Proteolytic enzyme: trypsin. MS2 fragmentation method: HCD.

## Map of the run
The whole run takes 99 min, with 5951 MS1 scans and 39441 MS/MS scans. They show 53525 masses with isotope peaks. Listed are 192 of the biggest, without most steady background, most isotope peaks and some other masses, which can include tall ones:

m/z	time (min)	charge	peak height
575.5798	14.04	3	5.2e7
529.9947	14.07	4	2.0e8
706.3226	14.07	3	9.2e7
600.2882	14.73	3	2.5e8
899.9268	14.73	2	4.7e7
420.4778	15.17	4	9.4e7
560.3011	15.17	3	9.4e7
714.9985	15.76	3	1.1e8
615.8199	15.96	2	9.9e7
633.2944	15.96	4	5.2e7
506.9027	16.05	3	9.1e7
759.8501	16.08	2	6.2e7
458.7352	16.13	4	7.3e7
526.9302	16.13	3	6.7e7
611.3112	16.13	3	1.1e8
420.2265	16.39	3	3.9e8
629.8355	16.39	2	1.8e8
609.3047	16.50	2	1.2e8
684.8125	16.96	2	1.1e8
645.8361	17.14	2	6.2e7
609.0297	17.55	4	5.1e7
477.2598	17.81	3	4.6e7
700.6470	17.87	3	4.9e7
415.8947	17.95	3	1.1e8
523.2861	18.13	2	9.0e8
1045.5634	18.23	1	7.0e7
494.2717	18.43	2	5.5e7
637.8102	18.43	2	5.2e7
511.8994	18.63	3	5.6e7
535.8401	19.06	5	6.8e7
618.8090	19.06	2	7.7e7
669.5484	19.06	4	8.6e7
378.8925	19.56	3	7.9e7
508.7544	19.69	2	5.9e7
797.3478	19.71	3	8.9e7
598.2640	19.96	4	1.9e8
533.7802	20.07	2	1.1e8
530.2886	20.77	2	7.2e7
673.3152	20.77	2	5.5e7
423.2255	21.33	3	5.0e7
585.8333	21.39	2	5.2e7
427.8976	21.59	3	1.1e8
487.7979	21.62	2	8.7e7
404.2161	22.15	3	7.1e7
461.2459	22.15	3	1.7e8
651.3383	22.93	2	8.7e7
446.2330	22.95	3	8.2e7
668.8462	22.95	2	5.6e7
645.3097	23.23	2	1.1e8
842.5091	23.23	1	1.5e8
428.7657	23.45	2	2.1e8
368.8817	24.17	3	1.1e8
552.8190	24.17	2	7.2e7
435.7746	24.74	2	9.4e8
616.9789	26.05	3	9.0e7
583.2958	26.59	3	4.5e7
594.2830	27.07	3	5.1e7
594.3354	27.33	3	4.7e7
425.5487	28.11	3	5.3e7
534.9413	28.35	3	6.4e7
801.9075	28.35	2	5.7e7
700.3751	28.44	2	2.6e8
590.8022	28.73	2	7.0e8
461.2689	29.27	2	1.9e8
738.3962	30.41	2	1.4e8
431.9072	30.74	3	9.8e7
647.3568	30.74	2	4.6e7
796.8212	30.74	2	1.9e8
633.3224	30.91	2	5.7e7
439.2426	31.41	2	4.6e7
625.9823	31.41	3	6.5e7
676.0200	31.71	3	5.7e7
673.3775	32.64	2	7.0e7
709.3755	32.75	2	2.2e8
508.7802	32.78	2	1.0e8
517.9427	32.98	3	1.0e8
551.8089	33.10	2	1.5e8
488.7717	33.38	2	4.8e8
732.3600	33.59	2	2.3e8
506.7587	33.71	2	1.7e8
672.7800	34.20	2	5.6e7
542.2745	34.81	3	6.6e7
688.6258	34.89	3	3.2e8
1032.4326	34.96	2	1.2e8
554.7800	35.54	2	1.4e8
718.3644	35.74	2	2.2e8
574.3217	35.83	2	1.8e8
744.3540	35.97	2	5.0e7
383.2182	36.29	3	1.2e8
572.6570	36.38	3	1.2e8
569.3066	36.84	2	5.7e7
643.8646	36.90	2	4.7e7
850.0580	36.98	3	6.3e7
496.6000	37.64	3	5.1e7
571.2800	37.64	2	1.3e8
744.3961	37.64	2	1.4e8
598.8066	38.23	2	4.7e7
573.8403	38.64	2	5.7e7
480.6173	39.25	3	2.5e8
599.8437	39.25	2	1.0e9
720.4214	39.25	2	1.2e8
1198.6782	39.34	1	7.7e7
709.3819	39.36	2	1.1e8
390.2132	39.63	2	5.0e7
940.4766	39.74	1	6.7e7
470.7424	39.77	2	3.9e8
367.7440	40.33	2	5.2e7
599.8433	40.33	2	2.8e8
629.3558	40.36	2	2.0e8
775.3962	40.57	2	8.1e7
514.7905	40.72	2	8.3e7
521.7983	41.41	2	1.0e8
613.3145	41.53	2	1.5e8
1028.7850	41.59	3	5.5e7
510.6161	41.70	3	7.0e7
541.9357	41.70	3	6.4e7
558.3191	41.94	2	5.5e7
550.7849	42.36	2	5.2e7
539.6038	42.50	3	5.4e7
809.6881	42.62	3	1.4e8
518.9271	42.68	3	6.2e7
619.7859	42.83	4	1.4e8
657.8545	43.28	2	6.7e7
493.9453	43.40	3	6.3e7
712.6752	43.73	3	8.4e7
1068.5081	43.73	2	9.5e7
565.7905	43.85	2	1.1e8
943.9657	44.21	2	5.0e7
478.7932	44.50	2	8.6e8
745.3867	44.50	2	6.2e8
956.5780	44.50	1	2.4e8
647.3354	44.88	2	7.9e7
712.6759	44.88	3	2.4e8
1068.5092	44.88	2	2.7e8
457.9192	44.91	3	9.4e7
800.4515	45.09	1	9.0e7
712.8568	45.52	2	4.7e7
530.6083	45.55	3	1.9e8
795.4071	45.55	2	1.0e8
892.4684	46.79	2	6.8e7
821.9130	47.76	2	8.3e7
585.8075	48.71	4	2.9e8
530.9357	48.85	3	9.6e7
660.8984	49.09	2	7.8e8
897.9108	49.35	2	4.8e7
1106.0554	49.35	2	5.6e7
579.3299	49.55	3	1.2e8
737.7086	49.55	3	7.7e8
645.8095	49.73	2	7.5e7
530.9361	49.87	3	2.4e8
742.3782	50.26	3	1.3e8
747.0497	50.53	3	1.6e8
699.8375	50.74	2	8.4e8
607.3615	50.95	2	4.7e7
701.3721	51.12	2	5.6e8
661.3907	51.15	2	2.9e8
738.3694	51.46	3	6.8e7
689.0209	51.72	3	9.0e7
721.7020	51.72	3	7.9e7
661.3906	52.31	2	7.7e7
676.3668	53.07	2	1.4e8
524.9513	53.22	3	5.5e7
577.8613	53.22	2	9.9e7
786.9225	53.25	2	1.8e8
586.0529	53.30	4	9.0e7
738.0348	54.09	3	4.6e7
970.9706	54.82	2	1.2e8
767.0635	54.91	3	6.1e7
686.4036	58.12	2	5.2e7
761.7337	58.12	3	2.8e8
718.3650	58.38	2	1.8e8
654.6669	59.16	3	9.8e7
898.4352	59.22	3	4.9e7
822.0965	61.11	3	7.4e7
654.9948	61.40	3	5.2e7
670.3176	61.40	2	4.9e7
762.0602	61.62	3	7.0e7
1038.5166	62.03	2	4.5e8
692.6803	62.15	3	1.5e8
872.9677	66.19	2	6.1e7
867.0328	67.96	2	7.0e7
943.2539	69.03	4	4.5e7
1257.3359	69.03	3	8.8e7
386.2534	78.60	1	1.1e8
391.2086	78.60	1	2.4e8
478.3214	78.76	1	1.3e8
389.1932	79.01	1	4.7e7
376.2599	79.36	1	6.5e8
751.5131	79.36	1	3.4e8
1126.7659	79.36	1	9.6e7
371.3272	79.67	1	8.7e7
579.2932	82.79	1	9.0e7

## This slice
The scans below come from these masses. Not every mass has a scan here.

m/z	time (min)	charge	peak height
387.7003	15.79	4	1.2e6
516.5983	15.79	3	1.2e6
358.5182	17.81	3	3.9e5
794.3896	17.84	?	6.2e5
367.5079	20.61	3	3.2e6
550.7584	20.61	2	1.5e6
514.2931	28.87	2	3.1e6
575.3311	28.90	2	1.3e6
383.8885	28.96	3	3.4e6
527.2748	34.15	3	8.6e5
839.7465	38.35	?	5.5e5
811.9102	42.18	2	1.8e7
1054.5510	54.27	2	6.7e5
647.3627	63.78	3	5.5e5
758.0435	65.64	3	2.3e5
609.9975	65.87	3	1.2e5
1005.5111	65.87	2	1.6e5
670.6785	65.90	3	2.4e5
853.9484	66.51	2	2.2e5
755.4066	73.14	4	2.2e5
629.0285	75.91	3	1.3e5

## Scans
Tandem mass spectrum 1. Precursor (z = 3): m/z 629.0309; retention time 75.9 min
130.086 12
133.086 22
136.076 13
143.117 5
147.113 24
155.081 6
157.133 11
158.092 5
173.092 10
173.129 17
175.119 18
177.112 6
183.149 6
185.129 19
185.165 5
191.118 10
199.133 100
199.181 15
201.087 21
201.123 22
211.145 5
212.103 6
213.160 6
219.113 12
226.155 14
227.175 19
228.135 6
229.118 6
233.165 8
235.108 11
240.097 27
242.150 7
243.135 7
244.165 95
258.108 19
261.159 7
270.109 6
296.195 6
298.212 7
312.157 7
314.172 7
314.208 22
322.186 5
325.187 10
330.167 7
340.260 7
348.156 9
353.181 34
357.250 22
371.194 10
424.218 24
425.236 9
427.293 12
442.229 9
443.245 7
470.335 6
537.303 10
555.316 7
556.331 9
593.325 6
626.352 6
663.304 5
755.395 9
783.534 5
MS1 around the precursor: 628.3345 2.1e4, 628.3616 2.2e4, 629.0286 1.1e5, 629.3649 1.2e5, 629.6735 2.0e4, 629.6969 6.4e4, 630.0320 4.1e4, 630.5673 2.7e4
Matched peaks: y1-NH3 at 130.09; y1 at 147.11; y2-H2O at 226.16; b2-H2O at 240.10; y2 at 244.17; b2 at 258.11; internal SLL-H2O at 296.20; internal LAI at 298.21; internal ESL-H2O at 312.16; internal IAE at 314.17; internal SLL at 314.21; internal ESL at 330.17; internal LLI at 340.26; internal AEF at 348.16; b3-H2O at 353.18; y3 at 357.25; b3 at 371.19; b4-H2O at 424.22; internal SLLI at 427.29; b4 at 442.23; y4 at 470.34; b5-H2O at 537.30; b5 at 555.32; b6 at 626.35; b7 at 755.40; y7 at 783.53
Match: EQLAIAEFAESLLIIPK
Chance of being right: 0.99

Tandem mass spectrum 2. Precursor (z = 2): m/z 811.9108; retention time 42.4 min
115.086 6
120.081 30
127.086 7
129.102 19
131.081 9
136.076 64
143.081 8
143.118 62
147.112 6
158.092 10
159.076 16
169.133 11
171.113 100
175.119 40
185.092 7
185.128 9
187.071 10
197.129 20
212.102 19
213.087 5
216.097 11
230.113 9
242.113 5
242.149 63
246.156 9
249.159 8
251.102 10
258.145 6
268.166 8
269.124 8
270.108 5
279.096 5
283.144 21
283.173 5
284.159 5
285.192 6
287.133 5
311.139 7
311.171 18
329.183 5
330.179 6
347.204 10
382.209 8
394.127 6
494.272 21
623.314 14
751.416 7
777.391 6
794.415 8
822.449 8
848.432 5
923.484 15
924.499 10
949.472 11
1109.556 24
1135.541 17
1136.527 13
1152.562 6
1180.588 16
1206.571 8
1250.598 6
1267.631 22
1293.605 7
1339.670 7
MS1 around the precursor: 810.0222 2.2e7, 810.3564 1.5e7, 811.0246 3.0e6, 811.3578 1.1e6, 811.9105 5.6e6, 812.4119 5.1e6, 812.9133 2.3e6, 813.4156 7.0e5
Matched peaks: none
Match: no peptide assigned

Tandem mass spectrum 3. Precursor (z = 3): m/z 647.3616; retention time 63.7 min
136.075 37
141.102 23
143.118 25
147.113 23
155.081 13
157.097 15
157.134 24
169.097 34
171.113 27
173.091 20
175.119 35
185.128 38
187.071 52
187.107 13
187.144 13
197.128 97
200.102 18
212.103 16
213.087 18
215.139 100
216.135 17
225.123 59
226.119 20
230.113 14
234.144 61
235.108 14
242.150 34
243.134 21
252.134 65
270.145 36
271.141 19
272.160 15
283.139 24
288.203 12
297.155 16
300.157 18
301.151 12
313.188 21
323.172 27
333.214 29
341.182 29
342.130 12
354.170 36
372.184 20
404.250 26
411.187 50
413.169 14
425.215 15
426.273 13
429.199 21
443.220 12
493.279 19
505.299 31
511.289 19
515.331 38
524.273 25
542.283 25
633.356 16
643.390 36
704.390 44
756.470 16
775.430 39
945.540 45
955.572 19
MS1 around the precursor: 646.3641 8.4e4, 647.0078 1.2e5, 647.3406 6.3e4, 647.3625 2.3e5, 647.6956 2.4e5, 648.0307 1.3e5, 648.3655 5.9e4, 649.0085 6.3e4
Matched peaks: y1 at 147.11; a2 at 215.14; y2-H2O at 216.14; b2-H2O at 225.12; y2 at 234.14; internal ALG at 242.15; b2 at 243.13; internal PAT-H2O at 252.13; internal PAT at 270.15; internal AAQ at 271.14; internal TAV at 272.16; internal AQT-H2O at 283.14; internal IEG at 300.16; internal AQT at 301.15; internal GLAA at 313.19; y3 at 333.21; internal PATA at 341.18; b3-H2O at 354.17; y4 at 404.25; b4-H2O at 411.19; b4 at 429.20; y5 at 505.30; internal PATALG at 511.29; b5-H2O at 524.27; b5 at 542.28; y6 at 633.36; y7 at 704.39; y8 at 775.43; y10 at 945.54
Match: EIEGLPATALGLAAQTAVSK
Chance of being right: 0.99

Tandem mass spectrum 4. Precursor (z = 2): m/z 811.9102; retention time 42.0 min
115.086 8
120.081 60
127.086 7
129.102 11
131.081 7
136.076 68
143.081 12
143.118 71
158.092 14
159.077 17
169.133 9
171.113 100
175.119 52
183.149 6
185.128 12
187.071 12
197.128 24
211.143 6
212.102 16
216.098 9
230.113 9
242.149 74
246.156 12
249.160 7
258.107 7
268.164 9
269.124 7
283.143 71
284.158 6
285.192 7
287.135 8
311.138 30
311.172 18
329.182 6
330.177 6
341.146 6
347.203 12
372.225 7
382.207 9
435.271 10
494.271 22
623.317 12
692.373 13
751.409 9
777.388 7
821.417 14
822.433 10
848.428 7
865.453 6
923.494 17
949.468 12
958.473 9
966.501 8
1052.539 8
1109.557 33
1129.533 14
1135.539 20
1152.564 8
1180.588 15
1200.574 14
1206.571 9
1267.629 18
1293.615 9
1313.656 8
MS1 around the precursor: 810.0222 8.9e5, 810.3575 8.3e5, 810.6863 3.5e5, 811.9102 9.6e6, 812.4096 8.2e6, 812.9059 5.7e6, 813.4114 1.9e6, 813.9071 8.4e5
Matched peaks: none
Match: unassigned

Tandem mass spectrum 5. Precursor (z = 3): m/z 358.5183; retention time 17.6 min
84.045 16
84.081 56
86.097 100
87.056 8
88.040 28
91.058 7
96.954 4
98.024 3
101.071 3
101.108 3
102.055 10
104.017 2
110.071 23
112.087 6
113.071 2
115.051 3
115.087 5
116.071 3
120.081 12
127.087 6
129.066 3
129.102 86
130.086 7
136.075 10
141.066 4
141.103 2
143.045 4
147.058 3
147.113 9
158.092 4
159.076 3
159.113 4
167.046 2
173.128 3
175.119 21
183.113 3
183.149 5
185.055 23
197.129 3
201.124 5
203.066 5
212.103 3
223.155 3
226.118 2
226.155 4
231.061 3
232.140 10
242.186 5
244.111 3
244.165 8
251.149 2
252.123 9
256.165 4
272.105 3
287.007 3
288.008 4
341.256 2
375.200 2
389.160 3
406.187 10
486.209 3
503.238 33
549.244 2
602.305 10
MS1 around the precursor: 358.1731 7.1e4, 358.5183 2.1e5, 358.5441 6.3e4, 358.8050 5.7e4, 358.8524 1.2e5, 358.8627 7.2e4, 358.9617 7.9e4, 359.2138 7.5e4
Matched peaks: immonium K-NH3 at 84.08; immonium L/I at 86.10; a1 at 88.04; immonium K at 101.11; immonium R-NH3 at 112.09; y1-NH3 at 158.09; y1 at 175.12; a2 at 203.07; b2 at 231.06; y2 at 232.14; y4 2+ at 252.12; internal IKV at 341.26; y3-NH3 at 389.16; y3 at 406.19; y4-NH3 at 486.21; y4 at 503.24; y5 at 602.31
Match: DDIKVPC(+71.04)GR
Chance of being right: 0.90

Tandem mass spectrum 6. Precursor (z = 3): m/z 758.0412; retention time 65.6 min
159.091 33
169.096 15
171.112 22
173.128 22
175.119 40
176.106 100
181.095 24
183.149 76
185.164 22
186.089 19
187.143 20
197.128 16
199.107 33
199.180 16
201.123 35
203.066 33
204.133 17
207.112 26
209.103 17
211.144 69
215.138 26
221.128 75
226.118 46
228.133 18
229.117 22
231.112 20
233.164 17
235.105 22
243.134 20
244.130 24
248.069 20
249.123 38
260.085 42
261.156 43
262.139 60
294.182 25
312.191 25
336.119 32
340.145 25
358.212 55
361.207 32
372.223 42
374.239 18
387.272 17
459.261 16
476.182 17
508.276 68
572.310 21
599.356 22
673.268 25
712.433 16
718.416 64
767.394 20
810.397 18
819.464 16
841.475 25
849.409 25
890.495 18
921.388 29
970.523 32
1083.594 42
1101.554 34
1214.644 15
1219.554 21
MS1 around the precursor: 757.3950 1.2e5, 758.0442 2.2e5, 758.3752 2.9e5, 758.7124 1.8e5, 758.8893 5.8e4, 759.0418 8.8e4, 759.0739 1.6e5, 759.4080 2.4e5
Matched peaks: a2 at 221.13; internal VAG at 228.13; b2-H2O at 231.11; y2-H2O at 244.13; b2 at 249.12; y2 at 262.14; internal TPI-H2O at 294.18; internal TPI at 312.19; internal AMH at 340.15; internal PIF at 358.21; y3 at 361.21; internal TPIF at 459.26; y4 at 508.28; internal PIFVD at 572.31; y6 at 718.42; y7 at 819.46; y8 at 890.50; b8 at 921.39; b12 at 1219.55
Match: FTFDAMHAVAGAYATPIFVDK
Chance of being right: 0.90

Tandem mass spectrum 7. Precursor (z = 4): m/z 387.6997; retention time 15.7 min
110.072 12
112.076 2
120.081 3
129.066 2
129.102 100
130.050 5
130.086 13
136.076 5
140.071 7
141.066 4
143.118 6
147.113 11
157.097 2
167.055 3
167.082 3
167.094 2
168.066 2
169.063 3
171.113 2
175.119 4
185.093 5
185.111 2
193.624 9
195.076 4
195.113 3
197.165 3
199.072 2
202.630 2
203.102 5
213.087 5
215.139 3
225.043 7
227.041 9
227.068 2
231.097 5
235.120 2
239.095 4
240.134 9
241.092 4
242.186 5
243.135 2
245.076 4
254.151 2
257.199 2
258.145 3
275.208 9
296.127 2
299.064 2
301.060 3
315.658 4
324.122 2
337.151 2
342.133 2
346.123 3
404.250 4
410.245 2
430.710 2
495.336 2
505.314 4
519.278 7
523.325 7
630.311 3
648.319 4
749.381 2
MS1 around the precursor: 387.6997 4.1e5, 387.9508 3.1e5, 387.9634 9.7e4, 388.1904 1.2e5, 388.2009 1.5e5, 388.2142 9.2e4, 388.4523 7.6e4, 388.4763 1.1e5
Matched peaks: y1-H2O at 129.10; y1-NH3 at 130.09; y1 at 147.11; b2-H2O at 169.06; y3-H2O 2+ at 193.62; y3 2+ at 202.63; y2-H2O at 257.20; y2 at 275.21; y5-H2O 2+ at 315.66; internal TED at 346.12; y3 at 404.25; b4-H2O at 410.25; y4 at 519.28; b5-H2O at 523.33; y5-H2O at 630.31; y5 at 648.32
Match: EGLKLEETEDEKK
Chance of being right: 0.99

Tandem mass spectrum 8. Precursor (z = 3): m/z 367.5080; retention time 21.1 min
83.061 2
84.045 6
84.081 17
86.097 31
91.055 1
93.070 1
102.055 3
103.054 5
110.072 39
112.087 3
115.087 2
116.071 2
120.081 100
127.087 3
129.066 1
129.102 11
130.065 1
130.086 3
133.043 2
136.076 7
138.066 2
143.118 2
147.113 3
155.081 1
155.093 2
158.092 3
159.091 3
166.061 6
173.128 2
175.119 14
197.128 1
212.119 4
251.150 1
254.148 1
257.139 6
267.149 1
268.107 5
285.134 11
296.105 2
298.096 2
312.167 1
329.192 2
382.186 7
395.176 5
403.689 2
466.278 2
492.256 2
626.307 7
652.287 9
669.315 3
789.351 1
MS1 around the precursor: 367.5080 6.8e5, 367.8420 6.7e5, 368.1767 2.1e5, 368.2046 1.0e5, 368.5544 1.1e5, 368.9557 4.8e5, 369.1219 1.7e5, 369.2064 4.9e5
Matched peaks: immonium H at 110.07; immonium R-NH3 at 112.09; immonium F at 120.08; immonium C(cam) at 133.04; immonium Y at 136.08; y1-NH3 at 158.09; y1 at 175.12; internal FH-CO at 257.14; a2 at 267.15; internal FH at 285.13; internal HC(+57.02) at 298.10; y2-NH3 at 329.19; y5-NH3 2+ at 395.18; y5 2+ at 403.69; y3-NH3 at 492.26; y4-NH3 at 652.29; y4 at 669.32; y5-NH3 at 789.35
Match: FFHC(+57.02)YK(+43.01)R
Chance of being right: 0.90

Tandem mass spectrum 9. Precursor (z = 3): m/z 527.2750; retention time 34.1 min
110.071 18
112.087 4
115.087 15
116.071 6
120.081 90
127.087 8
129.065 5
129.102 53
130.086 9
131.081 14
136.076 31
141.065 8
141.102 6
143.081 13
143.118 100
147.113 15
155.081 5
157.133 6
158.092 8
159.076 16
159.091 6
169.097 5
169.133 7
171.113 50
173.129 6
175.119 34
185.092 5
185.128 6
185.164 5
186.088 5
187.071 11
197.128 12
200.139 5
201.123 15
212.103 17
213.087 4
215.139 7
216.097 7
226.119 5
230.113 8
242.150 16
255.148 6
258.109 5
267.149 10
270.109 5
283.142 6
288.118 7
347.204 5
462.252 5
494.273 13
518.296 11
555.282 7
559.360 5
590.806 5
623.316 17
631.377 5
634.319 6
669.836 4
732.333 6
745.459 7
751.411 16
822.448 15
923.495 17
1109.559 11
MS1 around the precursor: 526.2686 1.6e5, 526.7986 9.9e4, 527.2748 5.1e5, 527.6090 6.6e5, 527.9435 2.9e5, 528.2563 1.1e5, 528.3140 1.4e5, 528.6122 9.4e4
Matched peaks: immonium R-NH3 at 112.09; internal AA-CO at 115.09; immonium F at 120.08; internal AG at 129.07; internal AS-CO at 131.08; internal AS-H2O at 141.07; internal AA at 143.08; a2 at 143.12; internal LA-CO at 157.13; y1-NH3 at 158.09; internal AS at 159.08; b2 at 171.11; y1 at 175.12; internal LA at 185.13; internal GE at 187.07; internal AK at 200.14; internal AAS-H2O at 212.10; internal SAG at 216.10; internal AAS at 230.11; b3 at 242.15; internal AGE at 258.11; internal GET-H2O at 270.11; internal GET at 288.12; y3 at 347.20; y8 2+ at 462.25; y4 at 494.27; y10 2+ at 555.28; y11 2+ at 590.81; y5 at 623.32; y12 2+ at 634.32; y13 2+ at 669.84; y6 at 751.41; y7 at 822.45; y8 at 923.50; y10 at 1109.56
Match: GLAASAGETAKEFTAR
Chance of being right: 0.99

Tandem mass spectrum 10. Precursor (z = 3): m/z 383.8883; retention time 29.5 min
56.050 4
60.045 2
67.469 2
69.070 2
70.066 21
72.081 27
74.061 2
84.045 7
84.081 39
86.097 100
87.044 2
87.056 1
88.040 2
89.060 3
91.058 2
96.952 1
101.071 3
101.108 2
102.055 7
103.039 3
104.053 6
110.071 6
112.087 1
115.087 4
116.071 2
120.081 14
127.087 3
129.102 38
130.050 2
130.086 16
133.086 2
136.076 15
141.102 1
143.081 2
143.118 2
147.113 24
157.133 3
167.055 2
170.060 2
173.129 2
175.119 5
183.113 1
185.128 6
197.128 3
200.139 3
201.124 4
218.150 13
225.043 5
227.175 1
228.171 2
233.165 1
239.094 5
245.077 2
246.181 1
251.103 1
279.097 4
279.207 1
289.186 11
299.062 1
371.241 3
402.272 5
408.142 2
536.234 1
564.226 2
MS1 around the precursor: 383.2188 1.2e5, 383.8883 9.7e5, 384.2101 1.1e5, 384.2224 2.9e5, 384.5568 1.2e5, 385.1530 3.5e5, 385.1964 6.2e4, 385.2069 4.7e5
Matched peaks: immonium V at 72.08; y1 2+ at 74.06; immonium E-H2O at 84.05; immonium K-NH3 at 84.08; immonium L/I at 86.10; immonium D at 88.04; immonium K at 101.11; immonium E at 102.06; internal AA-CO at 115.09; y1-H2O at 129.10; y1-NH3 at 130.09; immonium Y at 136.08; internal AA at 143.08; y1 at 147.11; internal LA-CO at 157.13; internal LA at 185.13; y2-H2O at 200.14; y2-NH3 at 201.12; y2 at 218.15; internal LL at 227.18; b2 at 228.17; internal DE at 245.08; internal YD-CO at 251.10; internal YD at 279.10; y3 at 289.19; y4 at 402.27; internal YDE at 408.14; internal KYDE at 536.23
Match: VKYDELLAAK
Chance of being right: 0.99

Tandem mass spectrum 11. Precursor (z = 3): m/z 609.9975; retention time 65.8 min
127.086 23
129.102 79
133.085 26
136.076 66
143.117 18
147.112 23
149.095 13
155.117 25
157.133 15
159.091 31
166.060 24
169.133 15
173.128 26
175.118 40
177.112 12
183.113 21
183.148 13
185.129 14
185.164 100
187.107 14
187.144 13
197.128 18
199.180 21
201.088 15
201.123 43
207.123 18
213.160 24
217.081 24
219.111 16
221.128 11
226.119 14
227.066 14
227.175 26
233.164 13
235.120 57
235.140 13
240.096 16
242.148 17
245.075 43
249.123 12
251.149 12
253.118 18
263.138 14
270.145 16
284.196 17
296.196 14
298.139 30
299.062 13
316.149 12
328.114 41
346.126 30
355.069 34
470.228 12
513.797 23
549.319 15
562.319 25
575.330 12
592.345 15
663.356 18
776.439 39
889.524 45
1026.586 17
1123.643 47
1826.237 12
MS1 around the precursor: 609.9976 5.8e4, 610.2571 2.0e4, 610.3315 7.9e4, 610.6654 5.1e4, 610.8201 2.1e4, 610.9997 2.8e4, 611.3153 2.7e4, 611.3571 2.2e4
Matched peaks: y1 at 175.12; a2 at 185.16; b2 at 213.16; internal DET-H2O at 328.11; internal DET at 346.13; b8 2+ at 470.23; y8 2+ at 513.80; y4 at 549.32; y9 2+ at 562.32; internal PHLLN at 575.33; y5 at 663.36; y6 at 776.44; y7 at 889.52; y8 at 1026.59; y9 at 1123.64
Match: IVDETFPHLLNIFNR
Chance of being right: 0.99

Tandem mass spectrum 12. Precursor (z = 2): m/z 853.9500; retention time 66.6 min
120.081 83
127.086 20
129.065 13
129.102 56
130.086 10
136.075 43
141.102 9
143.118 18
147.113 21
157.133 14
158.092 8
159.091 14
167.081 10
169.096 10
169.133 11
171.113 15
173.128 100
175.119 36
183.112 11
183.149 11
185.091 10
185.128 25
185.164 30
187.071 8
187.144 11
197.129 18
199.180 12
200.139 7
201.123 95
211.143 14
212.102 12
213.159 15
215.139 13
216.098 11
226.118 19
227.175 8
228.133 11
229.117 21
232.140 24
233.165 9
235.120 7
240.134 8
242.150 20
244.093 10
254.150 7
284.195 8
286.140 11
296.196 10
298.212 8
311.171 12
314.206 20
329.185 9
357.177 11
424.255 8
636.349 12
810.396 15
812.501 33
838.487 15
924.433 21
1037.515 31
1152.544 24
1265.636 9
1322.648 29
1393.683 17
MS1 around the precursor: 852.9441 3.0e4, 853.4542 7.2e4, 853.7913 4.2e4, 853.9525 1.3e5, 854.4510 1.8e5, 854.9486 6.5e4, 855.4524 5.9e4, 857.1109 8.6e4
Matched peaks: immonium F at 120.08; internal AG at 129.07; internal GL-CO at 143.12; internal LA-CO at 157.13; y1-NH3 at 158.09; internal GL at 171.11; a2 at 173.13; y1 at 175.12; b2-H2O at 183.11; internal LA at 185.13; internal IL-CO at 199.18; internal LN-CO at 200.14; b2 at 201.12; internal IL at 227.18; internal LN at 228.13; internal LD at 229.12; y2 at 232.14; internal LAG at 242.15; internal GLD at 286.14; b3-H2O at 296.20; internal ILA at 298.21; b3 at 314.21; internal AGLD at 357.18; b5-H2O at 424.26; y6 at 636.35; y7 at 810.40; y8 at 924.43; y9 at 1037.52; y10 at 1152.54; y11 at 1265.64; y12 at 1322.65; y13 at 1393.68
Match: SILAGLDLNC(+71.04)GSFLGR
Chance of being right: 0.90

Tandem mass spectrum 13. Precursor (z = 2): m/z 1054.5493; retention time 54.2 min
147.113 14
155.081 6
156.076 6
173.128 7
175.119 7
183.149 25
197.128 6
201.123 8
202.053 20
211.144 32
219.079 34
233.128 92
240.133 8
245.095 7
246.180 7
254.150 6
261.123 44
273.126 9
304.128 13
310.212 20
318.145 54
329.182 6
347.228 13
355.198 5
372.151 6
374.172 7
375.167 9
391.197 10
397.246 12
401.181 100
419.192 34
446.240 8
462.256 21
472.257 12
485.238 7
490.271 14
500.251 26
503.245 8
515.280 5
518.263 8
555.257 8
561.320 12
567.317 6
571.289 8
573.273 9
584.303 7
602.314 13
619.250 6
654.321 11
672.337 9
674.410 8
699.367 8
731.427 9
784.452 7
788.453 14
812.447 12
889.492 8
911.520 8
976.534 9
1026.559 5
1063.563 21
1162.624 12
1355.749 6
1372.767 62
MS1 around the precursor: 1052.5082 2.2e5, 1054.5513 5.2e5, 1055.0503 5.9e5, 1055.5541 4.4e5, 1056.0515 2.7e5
Matched peaks: y1 at 147.11; b2-CH4SO at 155.08; b2 at 219.08; y2 at 246.18; internal VPI at 310.21; internal PYG at 318.15; internal TGGL at 329.18; y3 at 347.23; internal GTVP at 355.20; internal PIVS at 397.25; internal PYGT at 419.19; y4 at 462.26; internal PYGTV at 518.26; y5 at 561.32; b6-H2O at 619.25; b7-CH4SO at 672.34; y6 at 674.41; y7 at 731.43; y8 at 788.45; y9 at 889.49; y10 at 976.53; y11 at 1063.56; y12 at 1162.62; y14-NH3 at 1355.75; y14 at 1372.77
Match: AM(+15.99)PYGTVPIVSSTGGLVDTVK
Chance of being right: 0.99

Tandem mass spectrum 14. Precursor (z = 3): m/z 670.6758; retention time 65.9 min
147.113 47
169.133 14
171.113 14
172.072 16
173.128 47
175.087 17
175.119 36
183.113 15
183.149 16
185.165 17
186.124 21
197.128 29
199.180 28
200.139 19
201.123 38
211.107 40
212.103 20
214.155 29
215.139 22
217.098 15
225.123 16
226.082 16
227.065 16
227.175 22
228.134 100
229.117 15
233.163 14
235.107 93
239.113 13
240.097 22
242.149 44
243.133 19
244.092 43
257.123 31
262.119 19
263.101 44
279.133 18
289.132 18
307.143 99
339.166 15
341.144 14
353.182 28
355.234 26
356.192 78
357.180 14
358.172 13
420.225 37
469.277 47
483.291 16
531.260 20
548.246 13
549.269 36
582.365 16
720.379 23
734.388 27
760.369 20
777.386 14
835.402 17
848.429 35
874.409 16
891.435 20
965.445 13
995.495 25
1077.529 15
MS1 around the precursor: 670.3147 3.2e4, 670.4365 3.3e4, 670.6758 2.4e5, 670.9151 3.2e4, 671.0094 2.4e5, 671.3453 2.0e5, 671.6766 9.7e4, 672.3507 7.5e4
Matched peaks: y1 at 147.11; a2 at 200.14; b2-NH3 at 211.11; b2 at 228.13; y2-H2O at 289.13; y2 at 307.14; b3-NH3 at 339.17; internal QLL at 355.23; b3 at 356.19; internal GK(+43.01)E at 358.17; y3 at 420.23; b4 at 469.28; internal QQLL at 483.29; y4-H2O at 531.26; y4 at 549.27; b5 at 582.37; y6-NH3 at 760.37; y6 at 777.39; y7-NH3 at 874.41; y7 at 891.44
Match: VQQLLQDFFNGK(+43.01)ELC(+57.02)K
Chance of being right: 0.90

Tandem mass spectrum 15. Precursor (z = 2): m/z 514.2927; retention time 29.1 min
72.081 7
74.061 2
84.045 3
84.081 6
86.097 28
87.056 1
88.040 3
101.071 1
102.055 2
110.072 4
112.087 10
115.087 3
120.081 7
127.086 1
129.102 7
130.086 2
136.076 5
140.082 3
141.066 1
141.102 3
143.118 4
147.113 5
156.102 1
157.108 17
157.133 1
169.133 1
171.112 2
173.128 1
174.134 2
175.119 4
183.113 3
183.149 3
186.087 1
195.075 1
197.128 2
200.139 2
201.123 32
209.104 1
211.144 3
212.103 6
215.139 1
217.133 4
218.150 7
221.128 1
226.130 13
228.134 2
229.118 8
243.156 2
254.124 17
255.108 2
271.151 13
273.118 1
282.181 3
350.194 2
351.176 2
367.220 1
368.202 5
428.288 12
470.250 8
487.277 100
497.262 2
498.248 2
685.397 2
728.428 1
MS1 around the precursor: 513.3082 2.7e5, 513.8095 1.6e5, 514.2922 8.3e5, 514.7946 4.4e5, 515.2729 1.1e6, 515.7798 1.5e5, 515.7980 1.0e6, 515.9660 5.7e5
Matched peaks: immonium V at 72.08; immonium K-NH3 at 84.08; immonium L/I at 86.10; immonium N at 87.06; a1 at 88.04; y1-H2O at 129.10; y1-NH3 at 130.09; y1 at 147.11; y2-H2O at 200.14; a2 at 201.12; y2 at 218.15; b2 at 229.12; internal ANS-H2O at 255.11; internal ANS at 273.12; internal PIA at 282.18; y4 at 428.29; y7 at 728.43
Match: DLANSVPIAK
Chance of being right: 0.80
Other possibilities: DLANSVPLAK [0.20]
Mass alone cannot separate the I and L versions.

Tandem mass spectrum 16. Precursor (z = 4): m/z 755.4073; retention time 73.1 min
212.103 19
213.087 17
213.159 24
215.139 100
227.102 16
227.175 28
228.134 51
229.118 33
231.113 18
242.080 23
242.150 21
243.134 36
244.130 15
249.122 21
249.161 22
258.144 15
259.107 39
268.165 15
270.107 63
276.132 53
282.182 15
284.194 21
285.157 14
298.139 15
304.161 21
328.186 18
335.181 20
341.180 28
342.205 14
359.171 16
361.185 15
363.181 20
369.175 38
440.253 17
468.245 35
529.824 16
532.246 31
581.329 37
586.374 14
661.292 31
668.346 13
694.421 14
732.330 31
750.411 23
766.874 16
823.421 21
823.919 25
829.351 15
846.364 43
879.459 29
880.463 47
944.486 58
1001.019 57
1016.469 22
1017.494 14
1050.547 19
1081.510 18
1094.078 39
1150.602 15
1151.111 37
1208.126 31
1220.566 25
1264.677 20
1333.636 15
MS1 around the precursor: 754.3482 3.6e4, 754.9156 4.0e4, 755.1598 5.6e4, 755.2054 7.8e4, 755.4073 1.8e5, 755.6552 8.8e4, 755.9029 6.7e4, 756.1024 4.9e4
Matched peaks: b2-NH3 at 259.11; b2 at 276.13; y2 at 304.16; b3-H2O at 359.17; y3 at 361.19; y9-H2O 2+ at 532.25; y6 at 750.41; y13 2+ at 766.87; y14 2+ at 823.42; y14 2+ iso1 at 823.92; y7 at 879.46; y7 iso1 at 880.46; y16 2+ at 944.49; y17 2+ at 1001.02; y18 2+ at 1050.55; y9 at 1081.51; y19 2+ at 1094.08; y20 2+ at 1150.60; y20 2+ iso1 at 1151.11; y21 2+ at 1208.13; y22 2+ at 1264.68
Match: FQTLIDLSVIEILSRHASDELYLGER with an M+1 precursor
Chance of being right: 0.90
Other possibilities: FQTLIDLSVIEILSRHASDEIYLGER with an M+1 precursor [0.10]
Mass alone cannot separate the I and L versions.

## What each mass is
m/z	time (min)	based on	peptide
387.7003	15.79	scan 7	EGLKLEETEDEKK
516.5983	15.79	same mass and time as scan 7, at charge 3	EGLKLEETEDEKK
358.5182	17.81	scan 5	DDIKVPC(+71.04)GR
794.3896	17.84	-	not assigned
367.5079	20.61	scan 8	FFHC(+57.02)YK(+43.01)R
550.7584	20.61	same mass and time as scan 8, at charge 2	FFHC(+57.02)YK(+43.01)R
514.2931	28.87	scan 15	DLANSVPIAK (I or L uncertain)
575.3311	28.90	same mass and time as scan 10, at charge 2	VKYDELLAAK
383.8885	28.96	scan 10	VKYDELLAAK
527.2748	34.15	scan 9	GLAASAGETAKEFTAR
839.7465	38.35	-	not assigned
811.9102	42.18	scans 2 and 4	not assigned
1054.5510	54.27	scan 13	AM(+15.99)PYGTVPIVSSTGGLVDTVK
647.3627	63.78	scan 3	EIEGLPATALGLAAQTAVSK
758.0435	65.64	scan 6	FTFDAMHAVAGAYATPIFVDK
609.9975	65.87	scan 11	IVDETFPHLLNIFNR
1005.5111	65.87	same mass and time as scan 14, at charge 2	VQQLLQDFFNGK(+43.01)ELC(+57.02)K
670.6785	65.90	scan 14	VQQLLQDFFNGK(+43.01)ELC(+57.02)K
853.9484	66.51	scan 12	SILAGLDLNC(+71.04)GSFLGR
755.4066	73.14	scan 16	FQTLIDLSVIEILSRHASDELYLGER with an M+1 precursor
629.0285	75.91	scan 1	EQLAIAEFAESLLIIPK